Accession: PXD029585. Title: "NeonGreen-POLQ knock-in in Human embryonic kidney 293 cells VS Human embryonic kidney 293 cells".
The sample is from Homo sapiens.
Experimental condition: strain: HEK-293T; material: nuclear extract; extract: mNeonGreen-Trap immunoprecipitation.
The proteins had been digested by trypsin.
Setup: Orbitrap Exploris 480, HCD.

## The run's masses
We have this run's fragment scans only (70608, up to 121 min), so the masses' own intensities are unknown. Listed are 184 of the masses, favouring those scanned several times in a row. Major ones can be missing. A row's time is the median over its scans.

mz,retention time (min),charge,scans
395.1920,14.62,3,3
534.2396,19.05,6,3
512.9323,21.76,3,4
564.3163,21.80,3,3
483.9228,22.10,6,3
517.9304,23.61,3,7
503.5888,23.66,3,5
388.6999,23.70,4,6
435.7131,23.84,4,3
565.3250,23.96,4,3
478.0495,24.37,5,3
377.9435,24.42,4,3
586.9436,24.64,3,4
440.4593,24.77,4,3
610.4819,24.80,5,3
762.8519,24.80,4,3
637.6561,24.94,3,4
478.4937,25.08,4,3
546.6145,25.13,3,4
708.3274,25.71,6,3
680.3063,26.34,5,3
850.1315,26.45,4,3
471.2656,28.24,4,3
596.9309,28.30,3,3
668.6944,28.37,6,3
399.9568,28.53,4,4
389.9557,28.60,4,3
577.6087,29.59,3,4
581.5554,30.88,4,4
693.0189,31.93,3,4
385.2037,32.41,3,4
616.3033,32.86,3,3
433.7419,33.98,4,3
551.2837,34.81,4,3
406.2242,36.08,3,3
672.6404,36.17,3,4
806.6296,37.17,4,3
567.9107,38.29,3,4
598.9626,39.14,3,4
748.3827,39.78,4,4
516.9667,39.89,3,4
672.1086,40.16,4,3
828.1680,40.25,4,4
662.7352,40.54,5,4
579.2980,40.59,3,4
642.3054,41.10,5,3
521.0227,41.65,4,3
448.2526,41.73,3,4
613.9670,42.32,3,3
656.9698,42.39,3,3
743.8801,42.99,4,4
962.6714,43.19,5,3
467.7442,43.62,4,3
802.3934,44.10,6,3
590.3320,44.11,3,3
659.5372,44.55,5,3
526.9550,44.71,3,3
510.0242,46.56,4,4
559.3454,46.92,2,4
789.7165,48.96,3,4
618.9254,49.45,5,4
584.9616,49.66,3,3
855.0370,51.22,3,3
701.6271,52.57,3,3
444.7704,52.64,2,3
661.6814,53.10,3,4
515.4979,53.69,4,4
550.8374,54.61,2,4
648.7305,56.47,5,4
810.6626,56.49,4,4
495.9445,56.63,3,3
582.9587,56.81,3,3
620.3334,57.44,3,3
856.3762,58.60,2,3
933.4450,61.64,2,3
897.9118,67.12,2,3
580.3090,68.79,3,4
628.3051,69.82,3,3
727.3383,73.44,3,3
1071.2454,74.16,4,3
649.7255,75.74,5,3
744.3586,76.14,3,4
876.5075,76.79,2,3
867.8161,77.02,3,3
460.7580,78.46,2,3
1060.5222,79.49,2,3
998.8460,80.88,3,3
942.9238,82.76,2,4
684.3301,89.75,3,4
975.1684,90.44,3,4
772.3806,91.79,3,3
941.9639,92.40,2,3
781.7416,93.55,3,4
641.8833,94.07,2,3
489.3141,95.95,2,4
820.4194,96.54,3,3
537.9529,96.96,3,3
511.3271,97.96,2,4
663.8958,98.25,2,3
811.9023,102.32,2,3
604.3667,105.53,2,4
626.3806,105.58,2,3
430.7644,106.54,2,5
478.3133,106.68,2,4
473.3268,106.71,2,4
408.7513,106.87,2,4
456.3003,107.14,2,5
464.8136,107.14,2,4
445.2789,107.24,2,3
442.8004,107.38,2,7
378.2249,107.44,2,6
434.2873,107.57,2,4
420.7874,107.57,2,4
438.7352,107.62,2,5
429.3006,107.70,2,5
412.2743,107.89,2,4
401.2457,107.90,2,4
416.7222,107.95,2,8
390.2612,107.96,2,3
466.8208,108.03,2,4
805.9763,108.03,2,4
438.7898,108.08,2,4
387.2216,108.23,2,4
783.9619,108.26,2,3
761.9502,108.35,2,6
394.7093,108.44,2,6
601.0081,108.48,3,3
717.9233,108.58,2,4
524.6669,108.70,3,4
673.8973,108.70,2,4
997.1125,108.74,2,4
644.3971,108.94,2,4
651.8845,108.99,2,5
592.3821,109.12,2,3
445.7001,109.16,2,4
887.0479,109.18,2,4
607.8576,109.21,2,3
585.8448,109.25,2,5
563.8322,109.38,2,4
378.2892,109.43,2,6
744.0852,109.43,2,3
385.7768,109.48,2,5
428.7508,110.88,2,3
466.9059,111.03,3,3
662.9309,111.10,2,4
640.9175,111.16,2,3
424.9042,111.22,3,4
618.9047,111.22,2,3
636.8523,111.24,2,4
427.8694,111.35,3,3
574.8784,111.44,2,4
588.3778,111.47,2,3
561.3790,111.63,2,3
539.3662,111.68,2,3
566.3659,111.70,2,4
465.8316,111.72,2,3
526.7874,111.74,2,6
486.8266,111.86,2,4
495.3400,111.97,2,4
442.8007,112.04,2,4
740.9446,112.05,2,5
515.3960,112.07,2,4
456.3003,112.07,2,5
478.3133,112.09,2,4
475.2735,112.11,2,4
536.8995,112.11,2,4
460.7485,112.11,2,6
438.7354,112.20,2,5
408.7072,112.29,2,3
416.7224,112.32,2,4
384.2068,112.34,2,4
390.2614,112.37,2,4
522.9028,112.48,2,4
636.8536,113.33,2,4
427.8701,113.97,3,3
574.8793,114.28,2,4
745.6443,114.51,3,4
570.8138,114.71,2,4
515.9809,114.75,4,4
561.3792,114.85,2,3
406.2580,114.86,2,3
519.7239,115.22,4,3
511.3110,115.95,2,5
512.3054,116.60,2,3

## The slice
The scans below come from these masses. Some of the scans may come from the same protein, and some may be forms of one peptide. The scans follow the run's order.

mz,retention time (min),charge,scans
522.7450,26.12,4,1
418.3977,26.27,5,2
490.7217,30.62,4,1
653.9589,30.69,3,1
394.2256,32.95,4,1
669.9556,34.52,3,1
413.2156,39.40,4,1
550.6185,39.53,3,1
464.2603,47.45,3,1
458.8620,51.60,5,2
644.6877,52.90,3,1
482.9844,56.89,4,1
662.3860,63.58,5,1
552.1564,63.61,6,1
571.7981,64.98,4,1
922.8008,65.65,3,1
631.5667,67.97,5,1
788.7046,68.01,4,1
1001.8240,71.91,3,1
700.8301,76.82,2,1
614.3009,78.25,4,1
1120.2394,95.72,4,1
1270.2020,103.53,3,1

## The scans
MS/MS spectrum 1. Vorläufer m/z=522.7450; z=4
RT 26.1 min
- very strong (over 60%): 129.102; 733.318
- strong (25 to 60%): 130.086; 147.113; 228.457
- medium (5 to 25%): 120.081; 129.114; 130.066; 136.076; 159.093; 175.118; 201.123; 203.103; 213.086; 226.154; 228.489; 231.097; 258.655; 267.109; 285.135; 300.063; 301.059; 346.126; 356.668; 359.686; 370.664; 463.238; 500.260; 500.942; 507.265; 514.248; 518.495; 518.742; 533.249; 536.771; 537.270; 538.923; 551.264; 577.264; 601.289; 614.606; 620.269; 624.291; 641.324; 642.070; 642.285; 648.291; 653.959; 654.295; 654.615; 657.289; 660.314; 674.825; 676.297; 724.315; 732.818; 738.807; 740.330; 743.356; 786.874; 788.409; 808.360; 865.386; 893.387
Putative IDs:
1) KTEDEHFEFHSRPCPTK: near certain
From: Targeting protein for Xklp2 (TPX2, Q9ULW0)
Fragment ions: 120.081 [F immonium], 129.102 [y_1-H2O], 129.114 [R immonium], 130.086 [y_1-NH3], 147.113 [y_1], 346.126 [int. TED], 370.664 [b_6^2+], 463.238 [y_8^2+], 518.495 [precursor-NH3^4+], 518.742 [precursor-NH3^4+ 13C], 536.771 [y_9^2+], 537.270 [y_9^2+ 13C], 538.923 [y_13^3+], 577.264 [y_14^3+], 601.289 [y_10^2+], 620.269 [y_15^3+], 653.959 [y_16^3+], 654.295 [y_16^3+ 13C], 674.825 [y_11^2+], 740.330 [b_6], 743.356 [y_12^2+], 788.409 [y_7], 865.386 [y_14^2+]

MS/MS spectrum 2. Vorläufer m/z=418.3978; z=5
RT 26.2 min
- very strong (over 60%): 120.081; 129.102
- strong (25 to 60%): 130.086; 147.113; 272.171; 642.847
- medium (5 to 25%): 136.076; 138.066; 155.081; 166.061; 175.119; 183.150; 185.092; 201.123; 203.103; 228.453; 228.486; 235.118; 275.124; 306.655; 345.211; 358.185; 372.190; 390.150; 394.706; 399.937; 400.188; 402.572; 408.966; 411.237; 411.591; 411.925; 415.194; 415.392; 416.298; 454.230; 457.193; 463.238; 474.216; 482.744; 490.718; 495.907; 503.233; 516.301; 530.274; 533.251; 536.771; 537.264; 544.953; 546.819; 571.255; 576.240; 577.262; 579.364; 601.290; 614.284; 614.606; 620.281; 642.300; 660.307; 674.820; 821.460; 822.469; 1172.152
Same neutral mass as scan 1, in a different charge state and at about the same time. Shared peaks include scan 1's y_1, y_8^2+, y_9^2+, y_10^2+, y_11^2+, y_14^3+ and y_15^3+.
Putative IDs:
1) KTEDEHFEFHSRPCPTK: near certain
From: Targeting protein for Xklp2 (TPX2, Q9ULW0)
Fragment ions: 120.081 [F immonium], 129.102 [y_1-H2O], 130.086 [y_1-NH3], 147.113 [y_1], 345.211 [y_3], 358.185 [y_9^3+], 394.706 [y_7^2+], 454.230 [y_8-H2O^2+], 457.193 [b_4-NH3], 463.238 [y_8^2+], 474.216 [b_4], 495.907 [y_12^3+], 536.771 [y_9^2+], 577.262 [y_14^3+], 601.290 [y_10^2+], 614.284 [b_15^3+], 620.281 [y_15^3+], 674.820 [y_11^2+]
Probably mixed in: HHDIHPINQYLRK (4+), giving 275.124 [b_2], 390.150 [b_3], 416.298 [y_3], 503.233 [b_4], 579.364 [y_4], 821.460 [y_6]

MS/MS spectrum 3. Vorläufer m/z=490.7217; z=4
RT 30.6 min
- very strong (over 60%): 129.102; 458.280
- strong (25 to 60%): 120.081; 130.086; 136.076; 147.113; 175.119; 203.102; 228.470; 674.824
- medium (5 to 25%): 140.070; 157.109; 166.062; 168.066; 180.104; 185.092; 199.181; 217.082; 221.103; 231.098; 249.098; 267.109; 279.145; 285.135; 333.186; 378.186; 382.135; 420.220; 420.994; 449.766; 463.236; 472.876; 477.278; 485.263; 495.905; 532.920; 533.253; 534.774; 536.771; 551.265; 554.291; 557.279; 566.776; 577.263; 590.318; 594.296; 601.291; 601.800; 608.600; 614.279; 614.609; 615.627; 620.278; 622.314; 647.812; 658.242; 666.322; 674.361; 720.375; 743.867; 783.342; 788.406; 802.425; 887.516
Relative to scan 1, this peptide measures about 128.09 Da lighter. Recurring here: scan 1's y_1, y_7, y_8^2+, y_9^2+, y_10^2+, y_11^2+, y_14^3+ and y_15^3+.
Putative IDs:
1) TEDEHFEFHSRPCPTK: near certain
From: Targeting protein for Xklp2 (TPX2, Q9ULW0)
Fragment ions: 120.081 [F immonium], 129.102 [y_1-H2O], 130.086 [y_1-NH3], 147.113 [y_1], 203.102 [a_2], 231.098 [b_2], 382.135 [int. DEH], 463.236 [y_8^2+], 495.905 [y_12^3+], 536.771 [y_9^2+], 577.263 [y_14^3+], 601.291 [y_10^2+], 620.278 [y_15^3+], 674.824 [y_11^2+], 788.406 [y_7]

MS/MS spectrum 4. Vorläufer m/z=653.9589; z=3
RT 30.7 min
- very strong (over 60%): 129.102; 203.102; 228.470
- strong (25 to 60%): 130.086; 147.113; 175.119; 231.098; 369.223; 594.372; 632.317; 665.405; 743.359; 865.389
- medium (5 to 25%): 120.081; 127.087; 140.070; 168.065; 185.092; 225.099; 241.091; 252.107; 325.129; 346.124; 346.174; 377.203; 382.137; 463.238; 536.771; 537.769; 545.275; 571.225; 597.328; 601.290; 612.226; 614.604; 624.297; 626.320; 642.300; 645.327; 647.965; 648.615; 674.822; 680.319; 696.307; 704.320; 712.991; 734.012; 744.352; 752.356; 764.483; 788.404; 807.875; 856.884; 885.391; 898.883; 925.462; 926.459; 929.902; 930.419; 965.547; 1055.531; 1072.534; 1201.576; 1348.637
The same neutral mass as scan 3, in a different charge state and at about the same time. Recurring here: that scan's b_2, y_1, y_7, y_8^2+, y_9^2+, y_10^2+ and y_11^2+.
Putative IDs:
1) TEDEHFEFHSRPCPTK: near certain
From: Targeting protein for Xklp2 (TPX2, Q9ULW0)
Fragment ions: 120.081 [F immonium], 129.102 [y_1-H2O], 130.086 [y_1-NH3], 147.113 [y_1], 203.102 [a_2], 225.099 [int. HS], 231.098 [b_2], 346.124 [b_3], 382.137 [int. DEH], 463.238 [y_8^2+], 536.771 [y_9^2+], 545.275 [y_5], 601.290 [y_10^2+], 612.226 [b_5], 647.965 [precursor-H2O^3+], 674.822 [y_11^2+], 743.359 [y_12^2+], 788.404 [y_7], 807.875 [y_13^2+], 856.884 [y_14-NH3^2+], 865.389 [y_14^2+], 898.883 [b_15-NH3^2+], 925.462 [y_8], 926.459 [y_8 13C], 929.902 [y_15^2+], 1072.534 [y_9], 1201.576 [y_10], 1348.637 [y_11]

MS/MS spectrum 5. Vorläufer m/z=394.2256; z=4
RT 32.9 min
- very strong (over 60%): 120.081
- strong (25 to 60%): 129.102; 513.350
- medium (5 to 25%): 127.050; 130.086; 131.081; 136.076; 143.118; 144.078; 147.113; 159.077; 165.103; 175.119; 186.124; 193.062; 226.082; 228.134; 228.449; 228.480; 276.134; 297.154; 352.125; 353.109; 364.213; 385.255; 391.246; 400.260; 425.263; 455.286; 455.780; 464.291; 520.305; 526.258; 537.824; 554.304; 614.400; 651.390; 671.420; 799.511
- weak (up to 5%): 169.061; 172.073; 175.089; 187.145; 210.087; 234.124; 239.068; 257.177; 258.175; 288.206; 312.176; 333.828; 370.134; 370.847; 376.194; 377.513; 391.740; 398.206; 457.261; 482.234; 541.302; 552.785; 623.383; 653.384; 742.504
Putative IDs:
1) NGTGGLFQGKTPLRK: near certain
From: Targeting protein for Xklp2 (TPX2, Q9ULW0)
Fragment ions: 120.081 [F immonium], 129.102 [y_1-H2O], 130.086 [y_1-NH3], 131.081 [int. GT-CO], 144.078 [a_2], 147.113 [y_1], 159.077 [int. GT], 172.073 [b_2], 186.124 [int. GK], 228.134 [int. GGL], 257.177 [y_4^2+], 276.134 [int. FQ], 370.134 [b_5-NH3], 400.260 [y_7^2+], 455.286 [y_8-H2O^2+], 455.780 [y_8-NH3^2+], 464.291 [y_8^2+], 482.234 [b_6-H2O], 513.350 [y_4], 537.824 [y_9^2+], 614.400 [y_5], 651.390 [y_12^2+], 742.504 [y_6], 799.511 [y_7]

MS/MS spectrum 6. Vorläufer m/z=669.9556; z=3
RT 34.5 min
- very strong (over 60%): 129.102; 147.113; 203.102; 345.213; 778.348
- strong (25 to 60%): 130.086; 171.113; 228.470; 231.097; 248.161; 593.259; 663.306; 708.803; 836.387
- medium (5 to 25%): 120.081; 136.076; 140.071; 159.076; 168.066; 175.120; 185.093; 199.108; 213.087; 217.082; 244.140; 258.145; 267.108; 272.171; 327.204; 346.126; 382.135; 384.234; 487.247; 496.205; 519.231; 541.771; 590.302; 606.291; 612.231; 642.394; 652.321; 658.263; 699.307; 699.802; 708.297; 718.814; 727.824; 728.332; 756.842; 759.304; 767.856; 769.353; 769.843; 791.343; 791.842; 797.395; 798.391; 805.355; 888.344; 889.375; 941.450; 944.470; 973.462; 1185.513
Against scan 3, the neutral mass is about 47.99 Da heavier. Shared peaks include that scan's b_2 and y_1. Moved by the same mass: scan 3's y_7 to 836.387.
Putative IDs:
1) TEDEHFEFHSRPC[+47.9847]PTK: very likely
From: Targeting protein for Xklp2 (TPX2, Q9ULW0)
Fragment ions: 120.081 [F immonium], 129.102 [y_1-H2O], 130.086 [y_1-NH3], 147.113 [y_1], 171.113 [int. PT-CO], 199.108 [int. PT], 203.102 [a_2], 213.087 [b_2-H2O], 231.097 [b_2], 244.140 [int. SR], 248.161 [y_2], 267.108 [int. EH], 327.204 [y_3-H2O], 345.213 [y_3], 346.126 [b_3], 382.135 [int. DEH], 496.205 [y_4], 593.259 [y_5], 612.231 [b_5], 699.307 [b_11-H2O^2+], 699.802 [b_11-NH3^2+], 708.297 [b_11^2+], 708.803 [b_11^2+ 13C], 756.842 [b_12^2+], 759.304 [b_6], 836.387 [y_7], 888.344 [b_7], 889.375 [y_14^2+], 973.462 [y_8]

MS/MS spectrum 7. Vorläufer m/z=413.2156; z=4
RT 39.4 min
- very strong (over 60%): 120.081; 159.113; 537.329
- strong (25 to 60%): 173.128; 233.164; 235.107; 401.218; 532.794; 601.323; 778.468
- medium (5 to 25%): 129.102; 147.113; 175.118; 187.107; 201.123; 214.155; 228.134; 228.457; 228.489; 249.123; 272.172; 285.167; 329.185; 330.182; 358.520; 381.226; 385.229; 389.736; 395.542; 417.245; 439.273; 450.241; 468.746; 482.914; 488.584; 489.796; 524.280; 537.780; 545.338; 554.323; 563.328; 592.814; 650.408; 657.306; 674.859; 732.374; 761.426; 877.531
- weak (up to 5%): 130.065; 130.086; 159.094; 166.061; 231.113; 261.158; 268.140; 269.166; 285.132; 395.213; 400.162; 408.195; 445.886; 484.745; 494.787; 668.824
Putative IDs:
1) SVDFHFRTDERIK: near certain
From: Targeting protein for Xklp2 (TPX2, Q9ULW0)
Fragment ions: 120.081 [F immonium], 129.102 [y_1-H2O], 130.086 [y_1-NH3], 147.113 [y_1], 159.113 [a_2], 187.107 [b_2], 285.132 [int. FH], 400.162 [int. DFH], 401.218 [y_9^3+], 450.241 [y_10^3+], 488.584 [y_11^3+], 524.280 [y_8-NH3^2+], 532.794 [y_8^2+], 545.338 [y_4], 592.814 [y_9-NH3^2+], 601.323 [y_9^2+], 674.859 [y_10^2+], 732.374 [y_11^2+]

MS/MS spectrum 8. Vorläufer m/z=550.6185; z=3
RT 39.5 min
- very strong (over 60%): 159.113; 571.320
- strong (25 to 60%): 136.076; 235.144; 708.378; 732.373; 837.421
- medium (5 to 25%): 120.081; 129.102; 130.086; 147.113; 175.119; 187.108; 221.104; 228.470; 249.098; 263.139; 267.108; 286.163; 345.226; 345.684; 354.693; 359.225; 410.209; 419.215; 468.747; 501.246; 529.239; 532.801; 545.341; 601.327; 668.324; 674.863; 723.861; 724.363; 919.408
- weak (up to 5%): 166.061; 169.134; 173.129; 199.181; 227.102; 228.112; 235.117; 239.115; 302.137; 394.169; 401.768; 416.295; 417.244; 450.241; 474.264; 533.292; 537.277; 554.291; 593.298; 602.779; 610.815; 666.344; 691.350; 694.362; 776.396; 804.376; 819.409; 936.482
Same neutral mass as scan 7, in a different charge state and at about the same time. The peaks in common include scan 7's b_2, y_1, y_4, y_8^2+, y_9^2+, y_10^2+, y_10^3+ and y_11^2+.
Putative IDs:
1) SVDFHFRTDERIK: near certain
From: Targeting protein for Xklp2 (TPX2, Q9ULW0)
Fragment ions: 120.081 [F immonium], 129.102 [y_1-H2O], 130.086 [y_1-NH3], 147.113 [y_1], 159.113 [a_2], 187.108 [b_2], 302.137 [b_3], 416.295 [y_3], 450.241 [y_10^3+], 532.801 [y_8^2+], 545.341 [y_4], 601.327 [y_9^2+], 666.344 [y_10-NH3^2+], 674.863 [y_10^2+], 723.861 [y_11-NH3^2+], 724.363 [y_11-NH3^2+ 13C], 732.373 [y_11^2+]

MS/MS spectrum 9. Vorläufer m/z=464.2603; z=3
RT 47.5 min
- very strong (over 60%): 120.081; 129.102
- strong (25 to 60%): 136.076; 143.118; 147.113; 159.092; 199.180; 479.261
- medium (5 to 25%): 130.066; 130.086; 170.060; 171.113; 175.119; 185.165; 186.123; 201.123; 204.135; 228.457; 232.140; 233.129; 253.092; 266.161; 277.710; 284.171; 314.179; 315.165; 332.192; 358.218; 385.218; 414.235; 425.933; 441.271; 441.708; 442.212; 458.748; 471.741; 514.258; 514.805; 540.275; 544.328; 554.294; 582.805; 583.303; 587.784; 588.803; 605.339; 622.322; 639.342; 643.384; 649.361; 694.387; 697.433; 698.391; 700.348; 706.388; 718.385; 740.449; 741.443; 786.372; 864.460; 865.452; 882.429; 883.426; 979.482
Putative IDs:
1) LLGKN[+0.9840]GTGGLFQGK: near certain
From: Targeting protein for Xklp2 (TPX2, Q9ULW0)
Fragment ions: 120.081 [F immonium], 129.102 [y_1-H2O], 130.086 [y_1-NH3], 147.113 [y_1], 186.123 [y_2-H2O], 199.180 [a_2], 204.135 [y_2], 314.179 [y_3-H2O], 315.165 [y_3-NH3], 332.192 [y_3], 414.235 [int. LGKN[+0.9840]], 479.261 [y_4], 554.294 [y_11^2+], 582.805 [y_12^2+], 583.303 [y_12^2+ 13C], 639.342 [y_13^2+], 649.361 [y_6], 706.388 [y_7], 864.460 [y_9], 979.482 [y_10]

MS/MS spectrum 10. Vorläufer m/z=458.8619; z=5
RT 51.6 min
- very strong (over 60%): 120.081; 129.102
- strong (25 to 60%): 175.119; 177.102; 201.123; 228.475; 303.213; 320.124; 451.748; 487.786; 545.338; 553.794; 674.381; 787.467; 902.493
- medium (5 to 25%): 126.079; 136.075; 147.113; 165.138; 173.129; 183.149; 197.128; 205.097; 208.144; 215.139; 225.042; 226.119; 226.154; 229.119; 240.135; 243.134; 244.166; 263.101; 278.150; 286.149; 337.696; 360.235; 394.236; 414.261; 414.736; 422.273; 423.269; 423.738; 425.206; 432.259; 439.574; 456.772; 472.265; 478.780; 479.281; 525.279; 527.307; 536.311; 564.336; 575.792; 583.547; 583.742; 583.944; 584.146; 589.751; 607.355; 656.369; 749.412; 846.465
Putative IDs:
1) KPPVKPPTEPIGFDLEIEKR: near certain
From: Targeting protein for Xklp2 (TPX2, Q9ULW0)
Fragment ions: 120.081 [F immonium], 175.119 [y_1], 177.102 [int. GF-CO], 197.128 [int. PV], 201.123 [int. DL-CO], 205.097 [int. GF], 208.144 [b_2-H2O], 215.139 [int. LE-CO], 226.154 [b_2], 229.119 [int. DL], 243.134 [int. LE], 263.101 [int. FD], 303.213 [y_2], 320.124 [int. GFD], 337.696 [y_5^2+], 394.236 [y_6^2+], 414.261 [b_8-H2O^2+], 422.273 [b_4], 423.269 [b_8^2+], 432.259 [y_3], 439.574 [y_11^3+], 451.748 [y_7^2+], 478.780 [b_9-H2O^2+], 479.281 [b_9-H2O^2+ 13C], 487.786 [b_9^2+], 525.279 [y_8^2+], 527.307 [b_10-H2O^2+], 536.311 [b_10^2+], 545.338 [y_4], 553.794 [y_9^2+], 656.369 [y_5-H2O], 674.381 [y_5], 787.467 [y_6], 902.493 [y_7]

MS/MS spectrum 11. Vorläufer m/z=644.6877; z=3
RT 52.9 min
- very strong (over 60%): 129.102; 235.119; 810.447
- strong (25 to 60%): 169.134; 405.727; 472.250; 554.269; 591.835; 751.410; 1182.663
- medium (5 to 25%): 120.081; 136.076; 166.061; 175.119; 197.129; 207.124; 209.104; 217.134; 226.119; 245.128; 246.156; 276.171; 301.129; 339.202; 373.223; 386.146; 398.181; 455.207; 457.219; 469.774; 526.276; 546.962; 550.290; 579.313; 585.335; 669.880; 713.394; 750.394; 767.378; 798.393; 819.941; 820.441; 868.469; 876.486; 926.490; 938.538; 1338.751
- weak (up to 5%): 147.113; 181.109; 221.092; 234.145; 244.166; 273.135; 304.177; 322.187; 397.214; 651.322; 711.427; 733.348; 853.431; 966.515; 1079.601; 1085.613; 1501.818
Putative IDs:
1) PVPHYGVPFKPQIPEAR: near certain
From: Targeting protein for Xklp2 (TPX2, Q9ULW0)
Fragment ions: 120.081 [F immonium], 136.076 [Y immonium], 169.134 [a_2], 175.119 [y_1], 197.129 [b_2], 207.124 [int. PH-CO], 217.134 [int. PF-CO], 221.092 [int. YG], 226.119 [int. PQ], 235.119 [int. PH], 245.128 [int. PF], 246.156 [y_2], 273.135 [int. HY-CO], 276.171 [b_3-H2O], 301.129 [int. HY], 339.202 [int. PQI], 373.223 [int. PFK], 397.214 [y_7-NH3^2+], 398.181 [int. PHY], 405.727 [y_7^2+], 455.207 [int. PHYG], 457.219 [int. HYGV], 469.774 [y_8^2+], 472.250 [y_4], 546.962 [y_14^3+], 554.269 [int. PHYGV], 579.313 [y_15^3+], 585.335 [y_5], 591.835 [y_10^2+], 651.322 [b_6], 669.880 [y_12^2+], 713.394 [y_6], 750.394 [b_7], 751.410 [y_13^2+], 810.447 [y_7], 819.941 [y_14^2+], 820.441 [y_14^2+ 13C], 868.469 [y_15^2+], 938.538 [y_8], 1085.613 [y_9], 1182.663 [y_10], 1338.751 [y_12], 1501.818 [y_13]

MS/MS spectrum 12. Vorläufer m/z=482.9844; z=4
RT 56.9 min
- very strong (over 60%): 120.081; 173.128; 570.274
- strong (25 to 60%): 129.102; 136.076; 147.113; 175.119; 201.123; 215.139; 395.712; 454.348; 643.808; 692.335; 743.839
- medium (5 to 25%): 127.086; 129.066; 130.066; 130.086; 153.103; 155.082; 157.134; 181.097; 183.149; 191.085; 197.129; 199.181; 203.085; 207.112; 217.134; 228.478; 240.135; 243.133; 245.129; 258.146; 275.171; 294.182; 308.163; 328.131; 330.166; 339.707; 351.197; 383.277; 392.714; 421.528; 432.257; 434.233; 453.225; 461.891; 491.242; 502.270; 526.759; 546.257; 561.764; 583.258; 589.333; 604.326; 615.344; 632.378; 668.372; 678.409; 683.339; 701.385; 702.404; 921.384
Putative IDs:
1) TVEICPFSFDSRDKER: near certain
From: Targeting protein for Xklp2 (TPX2, Q9ULW0)
Fragment ions: 120.081 [F immonium], 173.128 [a_2], 175.119 [y_1], 201.123 [b_2], 215.139 [int. EI-CO], 217.134 [int. PF-CO], 240.135 [int. KE-H2O], 243.133 [int. EI], 245.129 [int. PF], 258.146 [int. KE], 330.166 [b_3], 395.712 [y_6^2+], 432.257 [y_3], 453.225 [y_7^2+], 461.891 [y_11^3+], 526.759 [y_8^2+], 546.257 [b_5], 561.764 [y_9-NH3^2+], 570.274 [y_9^2+], 643.808 [y_10^2+], 692.335 [y_11^2+], 743.839 [y_12^2+]

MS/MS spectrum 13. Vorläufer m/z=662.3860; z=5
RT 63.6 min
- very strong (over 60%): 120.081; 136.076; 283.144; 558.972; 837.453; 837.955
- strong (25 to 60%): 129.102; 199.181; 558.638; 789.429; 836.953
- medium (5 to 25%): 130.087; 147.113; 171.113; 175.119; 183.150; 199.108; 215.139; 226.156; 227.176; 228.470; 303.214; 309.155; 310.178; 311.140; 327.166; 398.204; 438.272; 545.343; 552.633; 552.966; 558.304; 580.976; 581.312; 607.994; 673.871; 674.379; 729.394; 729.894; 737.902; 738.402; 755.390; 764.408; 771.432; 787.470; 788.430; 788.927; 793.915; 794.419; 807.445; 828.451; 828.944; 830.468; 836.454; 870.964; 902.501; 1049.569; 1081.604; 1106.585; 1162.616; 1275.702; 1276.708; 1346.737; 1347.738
Compared with scan 10, the neutral mass is about 1017.62 Da heavier. Shared peaks include scan 10's y_1, y_2, y_4, y_5, y_6 and y_7.
Putative IDs:
1) ILEGGPILPKKPPVKPPTEPIGFDLEIEKR: very likely
From: Targeting protein for Xklp2 (TPX2, Q9ULW0)
Fragment ions: 120.081 [F immonium], 175.119 [y_1], 199.181 [a_2], 227.176 [b_2], 303.214 [y_2], 545.343 [y_4], 580.976 [y_15^3+], 581.312 [y_15^3+ 13C], 674.379 [y_5], 787.470 [y_6], 870.964 [y_15^2+], 902.501 [y_7], 1049.569 [y_8], 1081.604 [y_19^2+], 1106.585 [y_9]

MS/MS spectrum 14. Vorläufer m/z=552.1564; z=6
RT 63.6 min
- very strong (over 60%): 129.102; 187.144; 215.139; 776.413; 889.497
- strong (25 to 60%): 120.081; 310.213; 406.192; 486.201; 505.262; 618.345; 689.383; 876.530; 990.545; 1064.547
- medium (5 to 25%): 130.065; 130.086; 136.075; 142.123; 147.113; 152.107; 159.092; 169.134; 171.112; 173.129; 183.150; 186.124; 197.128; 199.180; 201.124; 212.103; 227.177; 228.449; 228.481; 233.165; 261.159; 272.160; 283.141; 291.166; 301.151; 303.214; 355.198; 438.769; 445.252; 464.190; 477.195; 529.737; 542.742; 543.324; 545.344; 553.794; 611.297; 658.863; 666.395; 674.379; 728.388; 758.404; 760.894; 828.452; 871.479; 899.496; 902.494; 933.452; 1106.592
Same neutral mass as scan 13, at another charge and at about the same time. Shared peaks include scan 13's b_2, y_2, y_4, y_5, y_7 and y_9.
Putative IDs:
1) ILEGGPILPKKPPVKPPTEPIGFDLEIEKR: toss-up
From: Targeting protein for Xklp2 (TPX2, Q9ULW0), if the peptide is right
Fragment ions: 120.081 [F immonium], 199.180 [a_2], 227.177 [b_2], 303.214 [y_2], 545.344 [y_4], 553.794 [y_9^2+], 658.863 [y_11^2+], 674.379 [y_5], 902.494 [y_7], 1106.592 [y_9]

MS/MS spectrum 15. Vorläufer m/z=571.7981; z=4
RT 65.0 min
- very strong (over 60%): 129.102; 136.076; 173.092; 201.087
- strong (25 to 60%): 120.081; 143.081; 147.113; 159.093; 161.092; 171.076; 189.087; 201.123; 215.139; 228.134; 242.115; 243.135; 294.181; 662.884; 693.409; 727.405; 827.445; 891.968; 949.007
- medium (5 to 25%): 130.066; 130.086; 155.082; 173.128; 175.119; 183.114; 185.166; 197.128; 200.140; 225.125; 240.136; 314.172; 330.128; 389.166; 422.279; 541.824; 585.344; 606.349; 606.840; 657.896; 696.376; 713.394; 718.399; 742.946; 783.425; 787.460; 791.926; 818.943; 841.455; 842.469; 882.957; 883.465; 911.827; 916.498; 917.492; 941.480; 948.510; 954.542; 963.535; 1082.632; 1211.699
Putative IDs:
1) STAELEAEELEKLQQYKFK: near certain
From: Targeting protein for Xklp2 (TPX2, Q9ULW0)
Fragment ions: 120.081 [F immonium], 129.102 [y_1-H2O], 130.086 [y_1-NH3], 136.076 [Y immonium], 147.113 [y_1], 155.082 [int. TA-H2O], 161.092 [a_2], 171.076 [b_2-H2O], 173.092 [int. TA], 189.087 [b_2], 201.087 [int. AE], 215.139 [int. EL-CO], 225.125 [int. EL-H2O], 242.115 [b_3-H2O], 243.135 [int. EL], 294.181 [y_2], 314.172 [int. AEL], 330.128 [int. EAE], 389.166 [b_4], 422.279 [y_3], 541.824 [y_8^2+], 585.344 [y_4], 606.349 [y_9^2+], 662.884 [y_10^2+], 696.376 [y_5-NH3], 713.394 [y_5], 718.399 [y_11-H2O^2+], 727.405 [y_11^2+], 791.926 [y_12^2+], 818.943 [y_13-NH3^2+], 827.445 [y_13^2+], 841.455 [y_6], 882.957 [y_14-H2O^2+], 883.465 [y_14-NH3^2+], 891.968 [y_14^2+], 948.510 [y_15^2+], 949.007 [y_15^2+ 13C], 954.542 [y_7], 1082.632 [y_8]

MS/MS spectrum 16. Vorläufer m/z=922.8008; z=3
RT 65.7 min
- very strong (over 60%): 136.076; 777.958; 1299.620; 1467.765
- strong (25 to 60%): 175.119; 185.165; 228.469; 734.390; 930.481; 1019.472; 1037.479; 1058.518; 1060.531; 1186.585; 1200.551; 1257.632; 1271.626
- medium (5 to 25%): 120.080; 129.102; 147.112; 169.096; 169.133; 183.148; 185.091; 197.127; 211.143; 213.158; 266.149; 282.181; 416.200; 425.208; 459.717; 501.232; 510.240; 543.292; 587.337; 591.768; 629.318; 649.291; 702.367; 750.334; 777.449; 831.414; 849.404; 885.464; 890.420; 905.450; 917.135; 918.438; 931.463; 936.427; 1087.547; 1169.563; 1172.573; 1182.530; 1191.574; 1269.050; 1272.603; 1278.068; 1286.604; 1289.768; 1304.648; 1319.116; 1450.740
Putative IDs:
1) RTFDETVSTYVPLAQQVEDFHKR: near certain
From: Targeting protein for Xklp2 (TPX2, Q9ULW0)
Fragment ions: 120.080 [F immonium], 136.076 [Y immonium], 169.133 [int. VP-CO], 175.119 [y_1], 183.148 [int. PL-CO], 197.127 [int. VP], 211.143 [int. PL], 282.181 [int. PLA], 416.200 [b_7-H2O^2+], 425.208 [b_7^2+], 459.717 [b_8-H2O^2+], 510.240 [b_9-H2O^2+], 587.337 [y_4], 591.768 [b_10-H2O^2+], 629.318 [y_10^2+], 649.291 [b_5], 702.367 [y_5], 734.390 [y_12^2+], 750.334 [b_6], 831.414 [y_6], 849.404 [b_7], 917.135 [precursor-NH3^3+], 918.438 [b_8-H2O], 930.481 [y_7], 936.427 [b_8], 1019.472 [b_9-H2O], 1037.479 [b_9], 1058.518 [y_8], 1169.563 [y_9-NH3], 1172.573 [y_20-H2O^2+], 1182.530 [b_10-H2O], 1186.585 [y_9], 1200.551 [b_10], 1257.632 [y_10], 1271.626 [a_11], 1299.620 [b_11], 1450.740 [y_12-NH3], 1467.765 [y_12]

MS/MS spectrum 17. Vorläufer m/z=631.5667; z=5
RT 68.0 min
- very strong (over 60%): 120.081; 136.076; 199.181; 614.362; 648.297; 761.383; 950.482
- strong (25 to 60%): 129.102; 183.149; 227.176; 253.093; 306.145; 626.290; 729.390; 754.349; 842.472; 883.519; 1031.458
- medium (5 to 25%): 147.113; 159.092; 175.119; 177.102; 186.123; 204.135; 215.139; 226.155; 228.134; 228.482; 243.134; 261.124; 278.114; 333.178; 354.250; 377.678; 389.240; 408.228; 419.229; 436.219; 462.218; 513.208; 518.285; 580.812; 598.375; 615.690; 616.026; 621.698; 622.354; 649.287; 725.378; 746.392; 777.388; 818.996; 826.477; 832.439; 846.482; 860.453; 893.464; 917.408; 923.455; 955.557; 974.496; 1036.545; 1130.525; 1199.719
Putative IDs:
1) ILEGGPILPKKPPVKPPTEPIGFDLEIEK via the M+2 peak: very likely
From: Targeting protein for Xklp2 (TPX2, Q9ULW0)
Fragment ions: 120.081 [F immonium], 129.102 [y_1-H2O], 147.113 [y_1], 199.181 [a_2], 227.176 [b_2], 354.250 [int. PKK], 389.240 [y_3], 518.285 [y_4], 580.812 [y_10^2+], 746.392 [y_6], 893.464 [y_7], 950.482 [y_8]

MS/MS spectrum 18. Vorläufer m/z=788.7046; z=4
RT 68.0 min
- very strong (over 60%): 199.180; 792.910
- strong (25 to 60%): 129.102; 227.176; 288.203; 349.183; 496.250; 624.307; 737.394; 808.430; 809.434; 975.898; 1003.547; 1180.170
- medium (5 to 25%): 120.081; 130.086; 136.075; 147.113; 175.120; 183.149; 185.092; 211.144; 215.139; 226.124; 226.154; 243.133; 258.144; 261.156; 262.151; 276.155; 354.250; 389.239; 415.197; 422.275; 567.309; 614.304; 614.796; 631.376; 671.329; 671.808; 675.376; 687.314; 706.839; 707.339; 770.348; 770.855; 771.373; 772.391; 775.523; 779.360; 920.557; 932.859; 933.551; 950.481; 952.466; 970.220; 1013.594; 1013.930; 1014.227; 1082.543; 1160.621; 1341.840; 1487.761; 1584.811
Against scan 13, this peptide measures about 156.10 Da lighter. The peaks in common include that scan's b_2. Shifted by that mass, divided by the ion's charge: that scan's y_2 to 147.113 (y_1 here), y_4 to 389.239 (y_3 here), y_6 to 631.376 (y_5 here), y_9 to 950.481 (y_8 here), y_15^2+ to 792.910 (y_14^2+ here).
Putative IDs:
1) ILEGGPILPKKPPVKPPTEPIGFDLEIEK: near certain
From: Targeting protein for Xklp2 (TPX2, Q9ULW0)
Fragment ions: 120.081 [F immonium], 129.102 [y_1-H2O], 130.086 [y_1-NH3], 147.113 [y_1], 183.149 [int. PI-CO], 199.180 [a_2], 211.144 [int. PI], 215.139 [int. LE-CO], 226.154 [int. PK], 227.176 [b_2], 243.133 [int. LE], 258.144 [y_2-H2O], 276.155 [y_2], 354.250 [int. PKK], 389.239 [y_3], 422.275 [int. KPPV], 567.309 [b_6], 631.376 [y_5], 792.910 [y_14^2+], 932.859 [y_26^3+], 950.481 [y_8], 1003.547 [y_18^2+], 1160.621 [y_10], 1180.170 [y_21^2+], 1487.761 [y_13], 1584.811 [y_14]

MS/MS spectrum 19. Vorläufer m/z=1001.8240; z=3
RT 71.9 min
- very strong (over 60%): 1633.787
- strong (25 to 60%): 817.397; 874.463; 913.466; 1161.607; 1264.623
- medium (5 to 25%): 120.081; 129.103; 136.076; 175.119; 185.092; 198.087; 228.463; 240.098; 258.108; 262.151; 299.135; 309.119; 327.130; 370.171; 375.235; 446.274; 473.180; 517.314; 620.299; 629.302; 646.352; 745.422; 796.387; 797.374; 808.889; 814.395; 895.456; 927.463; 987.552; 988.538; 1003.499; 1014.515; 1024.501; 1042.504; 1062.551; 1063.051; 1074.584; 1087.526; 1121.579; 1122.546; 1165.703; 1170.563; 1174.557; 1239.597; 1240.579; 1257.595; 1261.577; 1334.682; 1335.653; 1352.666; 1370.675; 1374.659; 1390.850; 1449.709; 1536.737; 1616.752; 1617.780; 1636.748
Putative IDs:
1) EAEKENLVEQSIPSNACSSLEVEAAISR: near certain
From: Targeting protein for Xklp2 (TPX2, Q9ULW0)
Fragment ions: 175.119 [y_1], 185.092 [int. PS], 240.098 [int. EQ-H2O], 258.108 [int. EQ], 262.151 [y_2], 299.135 [int. PSN], 370.171 [int. PSNA], 375.235 [y_3], 446.274 [y_4], 473.180 [int. PSNAC], 517.314 [y_5], 620.299 [b_11-H2O^2+], 629.302 [b_11^2+], 646.352 [y_6], 745.422 [y_7], 796.387 [b_7-H2O], 797.374 [b_7-NH3], 808.889 [y_16-NH3^2+], 814.395 [b_7], 817.397 [y_16^2+], 874.463 [y_8], 895.456 [b_8-H2O], 913.466 [b_8], 987.552 [y_9], 1014.515 [a_9], 1024.501 [b_9-H2O], 1042.504 [b_9], 1074.584 [y_10], 1161.607 [y_11], 1170.563 [b_10], 1239.597 [b_11-H2O], 1240.579 [b_11-NH3], 1257.595 [b_11], 1264.623 [y_12], 1335.653 [y_13], 1352.666 [b_12-H2O], 1370.675 [b_12], 1449.709 [y_14], 1536.737 [y_15], 1616.752 [y_16-NH3], 1633.787 [y_16]

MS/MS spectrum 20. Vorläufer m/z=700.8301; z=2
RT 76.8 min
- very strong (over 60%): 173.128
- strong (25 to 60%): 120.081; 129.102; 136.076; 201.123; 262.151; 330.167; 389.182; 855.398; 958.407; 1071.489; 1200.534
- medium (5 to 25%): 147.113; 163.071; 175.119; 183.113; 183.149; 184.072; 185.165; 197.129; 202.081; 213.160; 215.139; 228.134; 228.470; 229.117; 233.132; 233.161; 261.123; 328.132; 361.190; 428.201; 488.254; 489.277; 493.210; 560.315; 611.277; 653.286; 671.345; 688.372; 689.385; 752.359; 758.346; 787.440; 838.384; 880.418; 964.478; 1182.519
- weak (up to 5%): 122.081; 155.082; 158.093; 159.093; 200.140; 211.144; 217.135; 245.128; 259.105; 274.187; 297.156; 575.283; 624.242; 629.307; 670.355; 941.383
Relative to scan 12, this peptide measures about 528.26 Da lighter. The peaks in common include scan 12's b_2, b_3 and y_1. Moved by the same mass, divided by the ion's charge: that scan's y_11^2+ to 428.201 (y_7^2+ here).
Putative IDs:
1) TVEICPFSFDSR: near certain
From: Targeting protein for Xklp2 (TPX2, Q9ULW0)
Fragment ions: 120.081 [F immonium], 158.093 [y_1-NH3], 173.128 [a_2], 175.119 [y_1], 183.113 [b_2-H2O], 201.123 [b_2], 217.135 [int. PF-CO], 229.117 [int. VE], 245.128 [int. PF], 262.151 [y_2], 330.167 [b_3], 428.201 [y_7^2+], 611.277 [y_5], 758.346 [y_6], 855.398 [y_7], 941.383 [y_8-NH3], 958.407 [y_8], 1071.489 [y_9], 1182.519 [y_10-H2O], 1200.534 [y_10]

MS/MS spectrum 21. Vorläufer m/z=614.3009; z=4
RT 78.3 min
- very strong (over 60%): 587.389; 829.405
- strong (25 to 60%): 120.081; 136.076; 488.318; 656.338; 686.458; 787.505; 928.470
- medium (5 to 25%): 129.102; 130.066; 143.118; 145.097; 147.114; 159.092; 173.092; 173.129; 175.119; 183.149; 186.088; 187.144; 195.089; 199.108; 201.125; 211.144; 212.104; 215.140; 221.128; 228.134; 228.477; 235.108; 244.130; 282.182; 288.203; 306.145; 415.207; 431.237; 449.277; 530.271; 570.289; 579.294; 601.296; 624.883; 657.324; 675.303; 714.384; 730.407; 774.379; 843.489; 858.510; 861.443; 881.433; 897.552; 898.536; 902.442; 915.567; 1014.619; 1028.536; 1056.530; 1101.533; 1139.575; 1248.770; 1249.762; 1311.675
Putative IDs:
1) TFDETVSTYVPLAQQVEDFHK: very likely
From: Targeting protein for Xklp2 (TPX2, Q9ULW0)
Fragment ions: 120.081 [F immonium], 129.102 [y_1-H2O], 136.076 [Y immonium], 147.114 [y_1], 221.128 [a_2], 282.182 [int. PLA], 431.237 [y_3], 656.338 [y_11^2+], 675.303 [y_5], 774.379 [y_6], 829.405 [y_14-NH3^2+], 881.433 [y_15^2+], 902.442 [y_7], 1101.533 [y_9], 1311.675 [y_11]
Probably mixed in: VREESLDVQTVVSLLR (3+), giving 175.119 [y_1], 288.203 [y_2], 488.318 [y_4], 587.389 [y_5], 601.296 [b_5], 686.458 [y_6], 714.384 [b_6], 787.505 [y_7], 915.567 [y_8], 928.470 [b_8], 1056.530 [b_9]

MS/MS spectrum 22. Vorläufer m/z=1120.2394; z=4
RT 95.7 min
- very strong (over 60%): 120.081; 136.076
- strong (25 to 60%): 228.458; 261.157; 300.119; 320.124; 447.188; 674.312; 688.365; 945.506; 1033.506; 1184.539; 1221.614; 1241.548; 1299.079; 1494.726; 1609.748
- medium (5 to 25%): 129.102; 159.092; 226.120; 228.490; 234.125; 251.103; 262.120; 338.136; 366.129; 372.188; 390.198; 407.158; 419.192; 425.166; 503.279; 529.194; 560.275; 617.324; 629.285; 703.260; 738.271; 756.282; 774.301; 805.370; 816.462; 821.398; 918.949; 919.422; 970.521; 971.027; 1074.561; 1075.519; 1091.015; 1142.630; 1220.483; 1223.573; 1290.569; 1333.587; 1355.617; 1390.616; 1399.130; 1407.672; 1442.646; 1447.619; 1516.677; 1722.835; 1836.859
Putative IDs:
1) SSYSYDAPSDFINFSSLDDEGDTQNIDSWFEEKANLENK: near certain
From: Targeting protein for Xklp2 (TPX2, Q9ULW0)
Fragment ions: 120.081 [F immonium], 129.102 [y_1-H2O], 136.076 [Y immonium], 159.092 [W immonium], 234.125 [int. NF-CO], 251.103 [int. SY], 261.157 [y_2], 262.120 [int. NF], 300.119 [int. PSD], 320.124 [b_3-H2O], 338.136 [b_3], 366.129 [int. SYD], 372.188 [y_3-H2O], 390.198 [y_3], 407.158 [b_4-H2O], 425.166 [b_4], 447.188 [int. YDAP], 503.279 [y_4], 529.194 [int. YSYD], 560.275 [int. PSDFI], 617.324 [y_5], 674.312 [int. PSDFIN], 688.365 [y_6], 703.260 [b_6], 756.282 [b_7-H2O], 774.301 [b_7], 805.370 [y_13^2+], 816.462 [y_7], 918.949 [y_15^2+], 945.506 [y_8], 1033.506 [y_17^2+], 1074.561 [y_9], 1091.015 [y_18^2+], 1220.483 [b_11], 1221.614 [y_10], 1241.548 [y_21^2+], 1290.569 [y_22-NH3^2+], 1299.079 [y_22^2+], 1355.617 [y_23^2+], 1390.616 [y_24-NH3^2+], 1399.130 [y_24^2+], 1407.672 [y_11], 1442.646 [y_25^2+], 1447.619 [b_13], 1494.726 [y_12], 1609.748 [y_13], 1722.835 [y_14], 1836.859 [y_15]

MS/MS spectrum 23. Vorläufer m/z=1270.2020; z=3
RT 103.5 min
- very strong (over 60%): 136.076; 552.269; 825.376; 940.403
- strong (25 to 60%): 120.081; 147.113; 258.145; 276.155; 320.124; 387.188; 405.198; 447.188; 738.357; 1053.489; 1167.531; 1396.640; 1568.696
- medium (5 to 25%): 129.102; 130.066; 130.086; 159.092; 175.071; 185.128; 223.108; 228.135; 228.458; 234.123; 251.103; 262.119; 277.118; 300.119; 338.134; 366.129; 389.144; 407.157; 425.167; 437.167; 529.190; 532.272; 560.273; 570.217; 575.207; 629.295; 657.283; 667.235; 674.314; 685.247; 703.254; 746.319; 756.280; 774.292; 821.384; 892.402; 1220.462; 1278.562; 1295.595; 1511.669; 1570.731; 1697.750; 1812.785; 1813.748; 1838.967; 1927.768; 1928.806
Relative to scan 22, this peptide measures about 669.34 Da lighter. Shared peaks include scan 22's b_3, b_4, b_6, b_7 and b_11. Shifted by that mass: scan 22's y_7 to 147.113 (y_1 here), y_8 to 276.155 (y_2 here), y_10 to 552.269 (y_4 here), y_12 to 825.376 (y_6 here), y_13 to 940.403 (y_7 here).
Putative IDs:
1) SSYSYDAPSDFINFSSLDDEGDTQNIDSWFEEK: near certain
From: Targeting protein for Xklp2 (TPX2, Q9ULW0)
Fragment ions: 120.081 [F immonium], 129.102 [y_1-H2O], 130.066 [y_2-NH3^2+], 130.086 [y_1-NH3], 136.076 [Y immonium], 147.113 [y_1], 159.092 [W immonium], 175.071 [b_2], 223.108 [int. SY-CO], 228.135 [int. IN], 234.123 [int. NF-CO], 251.103 [int. SY], 258.145 [y_2-H2O], 262.119 [int. NF], 276.155 [y_2], 277.118 [int. FE], 300.119 [int. PSD], 320.124 [b_3-H2O], 338.134 [b_3], 366.129 [int. SYD], 387.188 [y_3-H2O], 389.144 [int. DSW], 405.198 [y_3], 407.157 [b_4-H2O], 425.167 [b_4], 437.167 [int. SYDA], 447.188 [int. YDAP], 529.190 [int. YSYD], 552.269 [y_4], 560.273 [int. PSDFI], 570.217 [b_5-H2O], 674.314 [int. PSDFIN], 685.247 [b_6-H2O], 703.254 [b_6], 756.280 [b_7-H2O], 774.292 [b_7], 825.376 [y_6], 940.403 [y_7], 1053.489 [y_8], 1167.531 [y_9], 1220.462 [b_11], 1278.562 [y_10-NH3], 1295.595 [y_10], 1396.640 [y_11], 1511.669 [y_12], 1568.696 [y_13], 1697.750 [y_14], 1927.768 [y_16]

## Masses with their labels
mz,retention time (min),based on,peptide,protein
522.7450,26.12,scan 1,KTEDEHFEFHSRPCPTK,TPX2
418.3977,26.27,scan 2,KTEDEHFEFHSRPCPTK,TPX2
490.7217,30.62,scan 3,TEDEHFEFHSRPCPTK,TPX2
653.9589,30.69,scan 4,TEDEHFEFHSRPCPTK,TPX2
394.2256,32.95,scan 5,NGTGGLFQGKTPLRK,TPX2
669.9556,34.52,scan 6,TEDEHFEFHSRPC[+47.9847]PTK,TPX2
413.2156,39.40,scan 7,SVDFHFRTDERIK,TPX2
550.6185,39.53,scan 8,SVDFHFRTDERIK,TPX2
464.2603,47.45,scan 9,LLGKN[+0.9840]GTGGLFQGK,TPX2
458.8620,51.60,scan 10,KPPVKPPTEPIGFDLEIEKR,TPX2
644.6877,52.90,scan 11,PVPHYGVPFKPQIPEAR,TPX2
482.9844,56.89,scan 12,TVEICPFSFDSRDKER,TPX2
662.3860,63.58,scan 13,ILEGGPILPKKPPVKPPTEPIGFDLEIEKR,TPX2
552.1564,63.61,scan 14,ILEGGPILPKKPPVKPPTEPIGFDLEIEKR (uncertain),"TPX2, if the peptide is right"
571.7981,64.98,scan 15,STAELEAEELEKLQQYKFK,TPX2
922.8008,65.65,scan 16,RTFDETVSTYVPLAQQVEDFHKR,TPX2
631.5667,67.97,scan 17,ILEGGPILPKKPPVKPPTEPIGFDLEIEK via the M+2 peak,TPX2
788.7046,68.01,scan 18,ILEGGPILPKKPPVKPPTEPIGFDLEIEK,TPX2
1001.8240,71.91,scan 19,EAEKENLVEQSIPSNACSSLEVEAAISR,TPX2
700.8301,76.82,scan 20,TVEICPFSFDSR,TPX2
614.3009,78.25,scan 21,TFDETVSTYVPLAQQVEDFHK,TPX2
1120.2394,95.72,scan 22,SSYSYDAPSDFINFSSLDDEGDTQNIDSWFEEKANLENK,TPX2
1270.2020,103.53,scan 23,SSYSYDAPSDFINFSSLDDEGDTQNIDSWFEEK,TPX2

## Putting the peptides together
- Scans 1, 2, 3, 4, 5, 6, 7, 8, 9, 10, 11, 12, 13, 15, 16, 17, 18, 19, 20, 21, 22 and 23: 17 peptides of Targeting protein for Xklp2 (TPX2, Q9ULW0). These scans cover residues 6-63, 84-111, 257-269, 315-337, 385-403, 411-440, 449-465 and 515-547 of its 747 residues. Scan 14 may belong here too.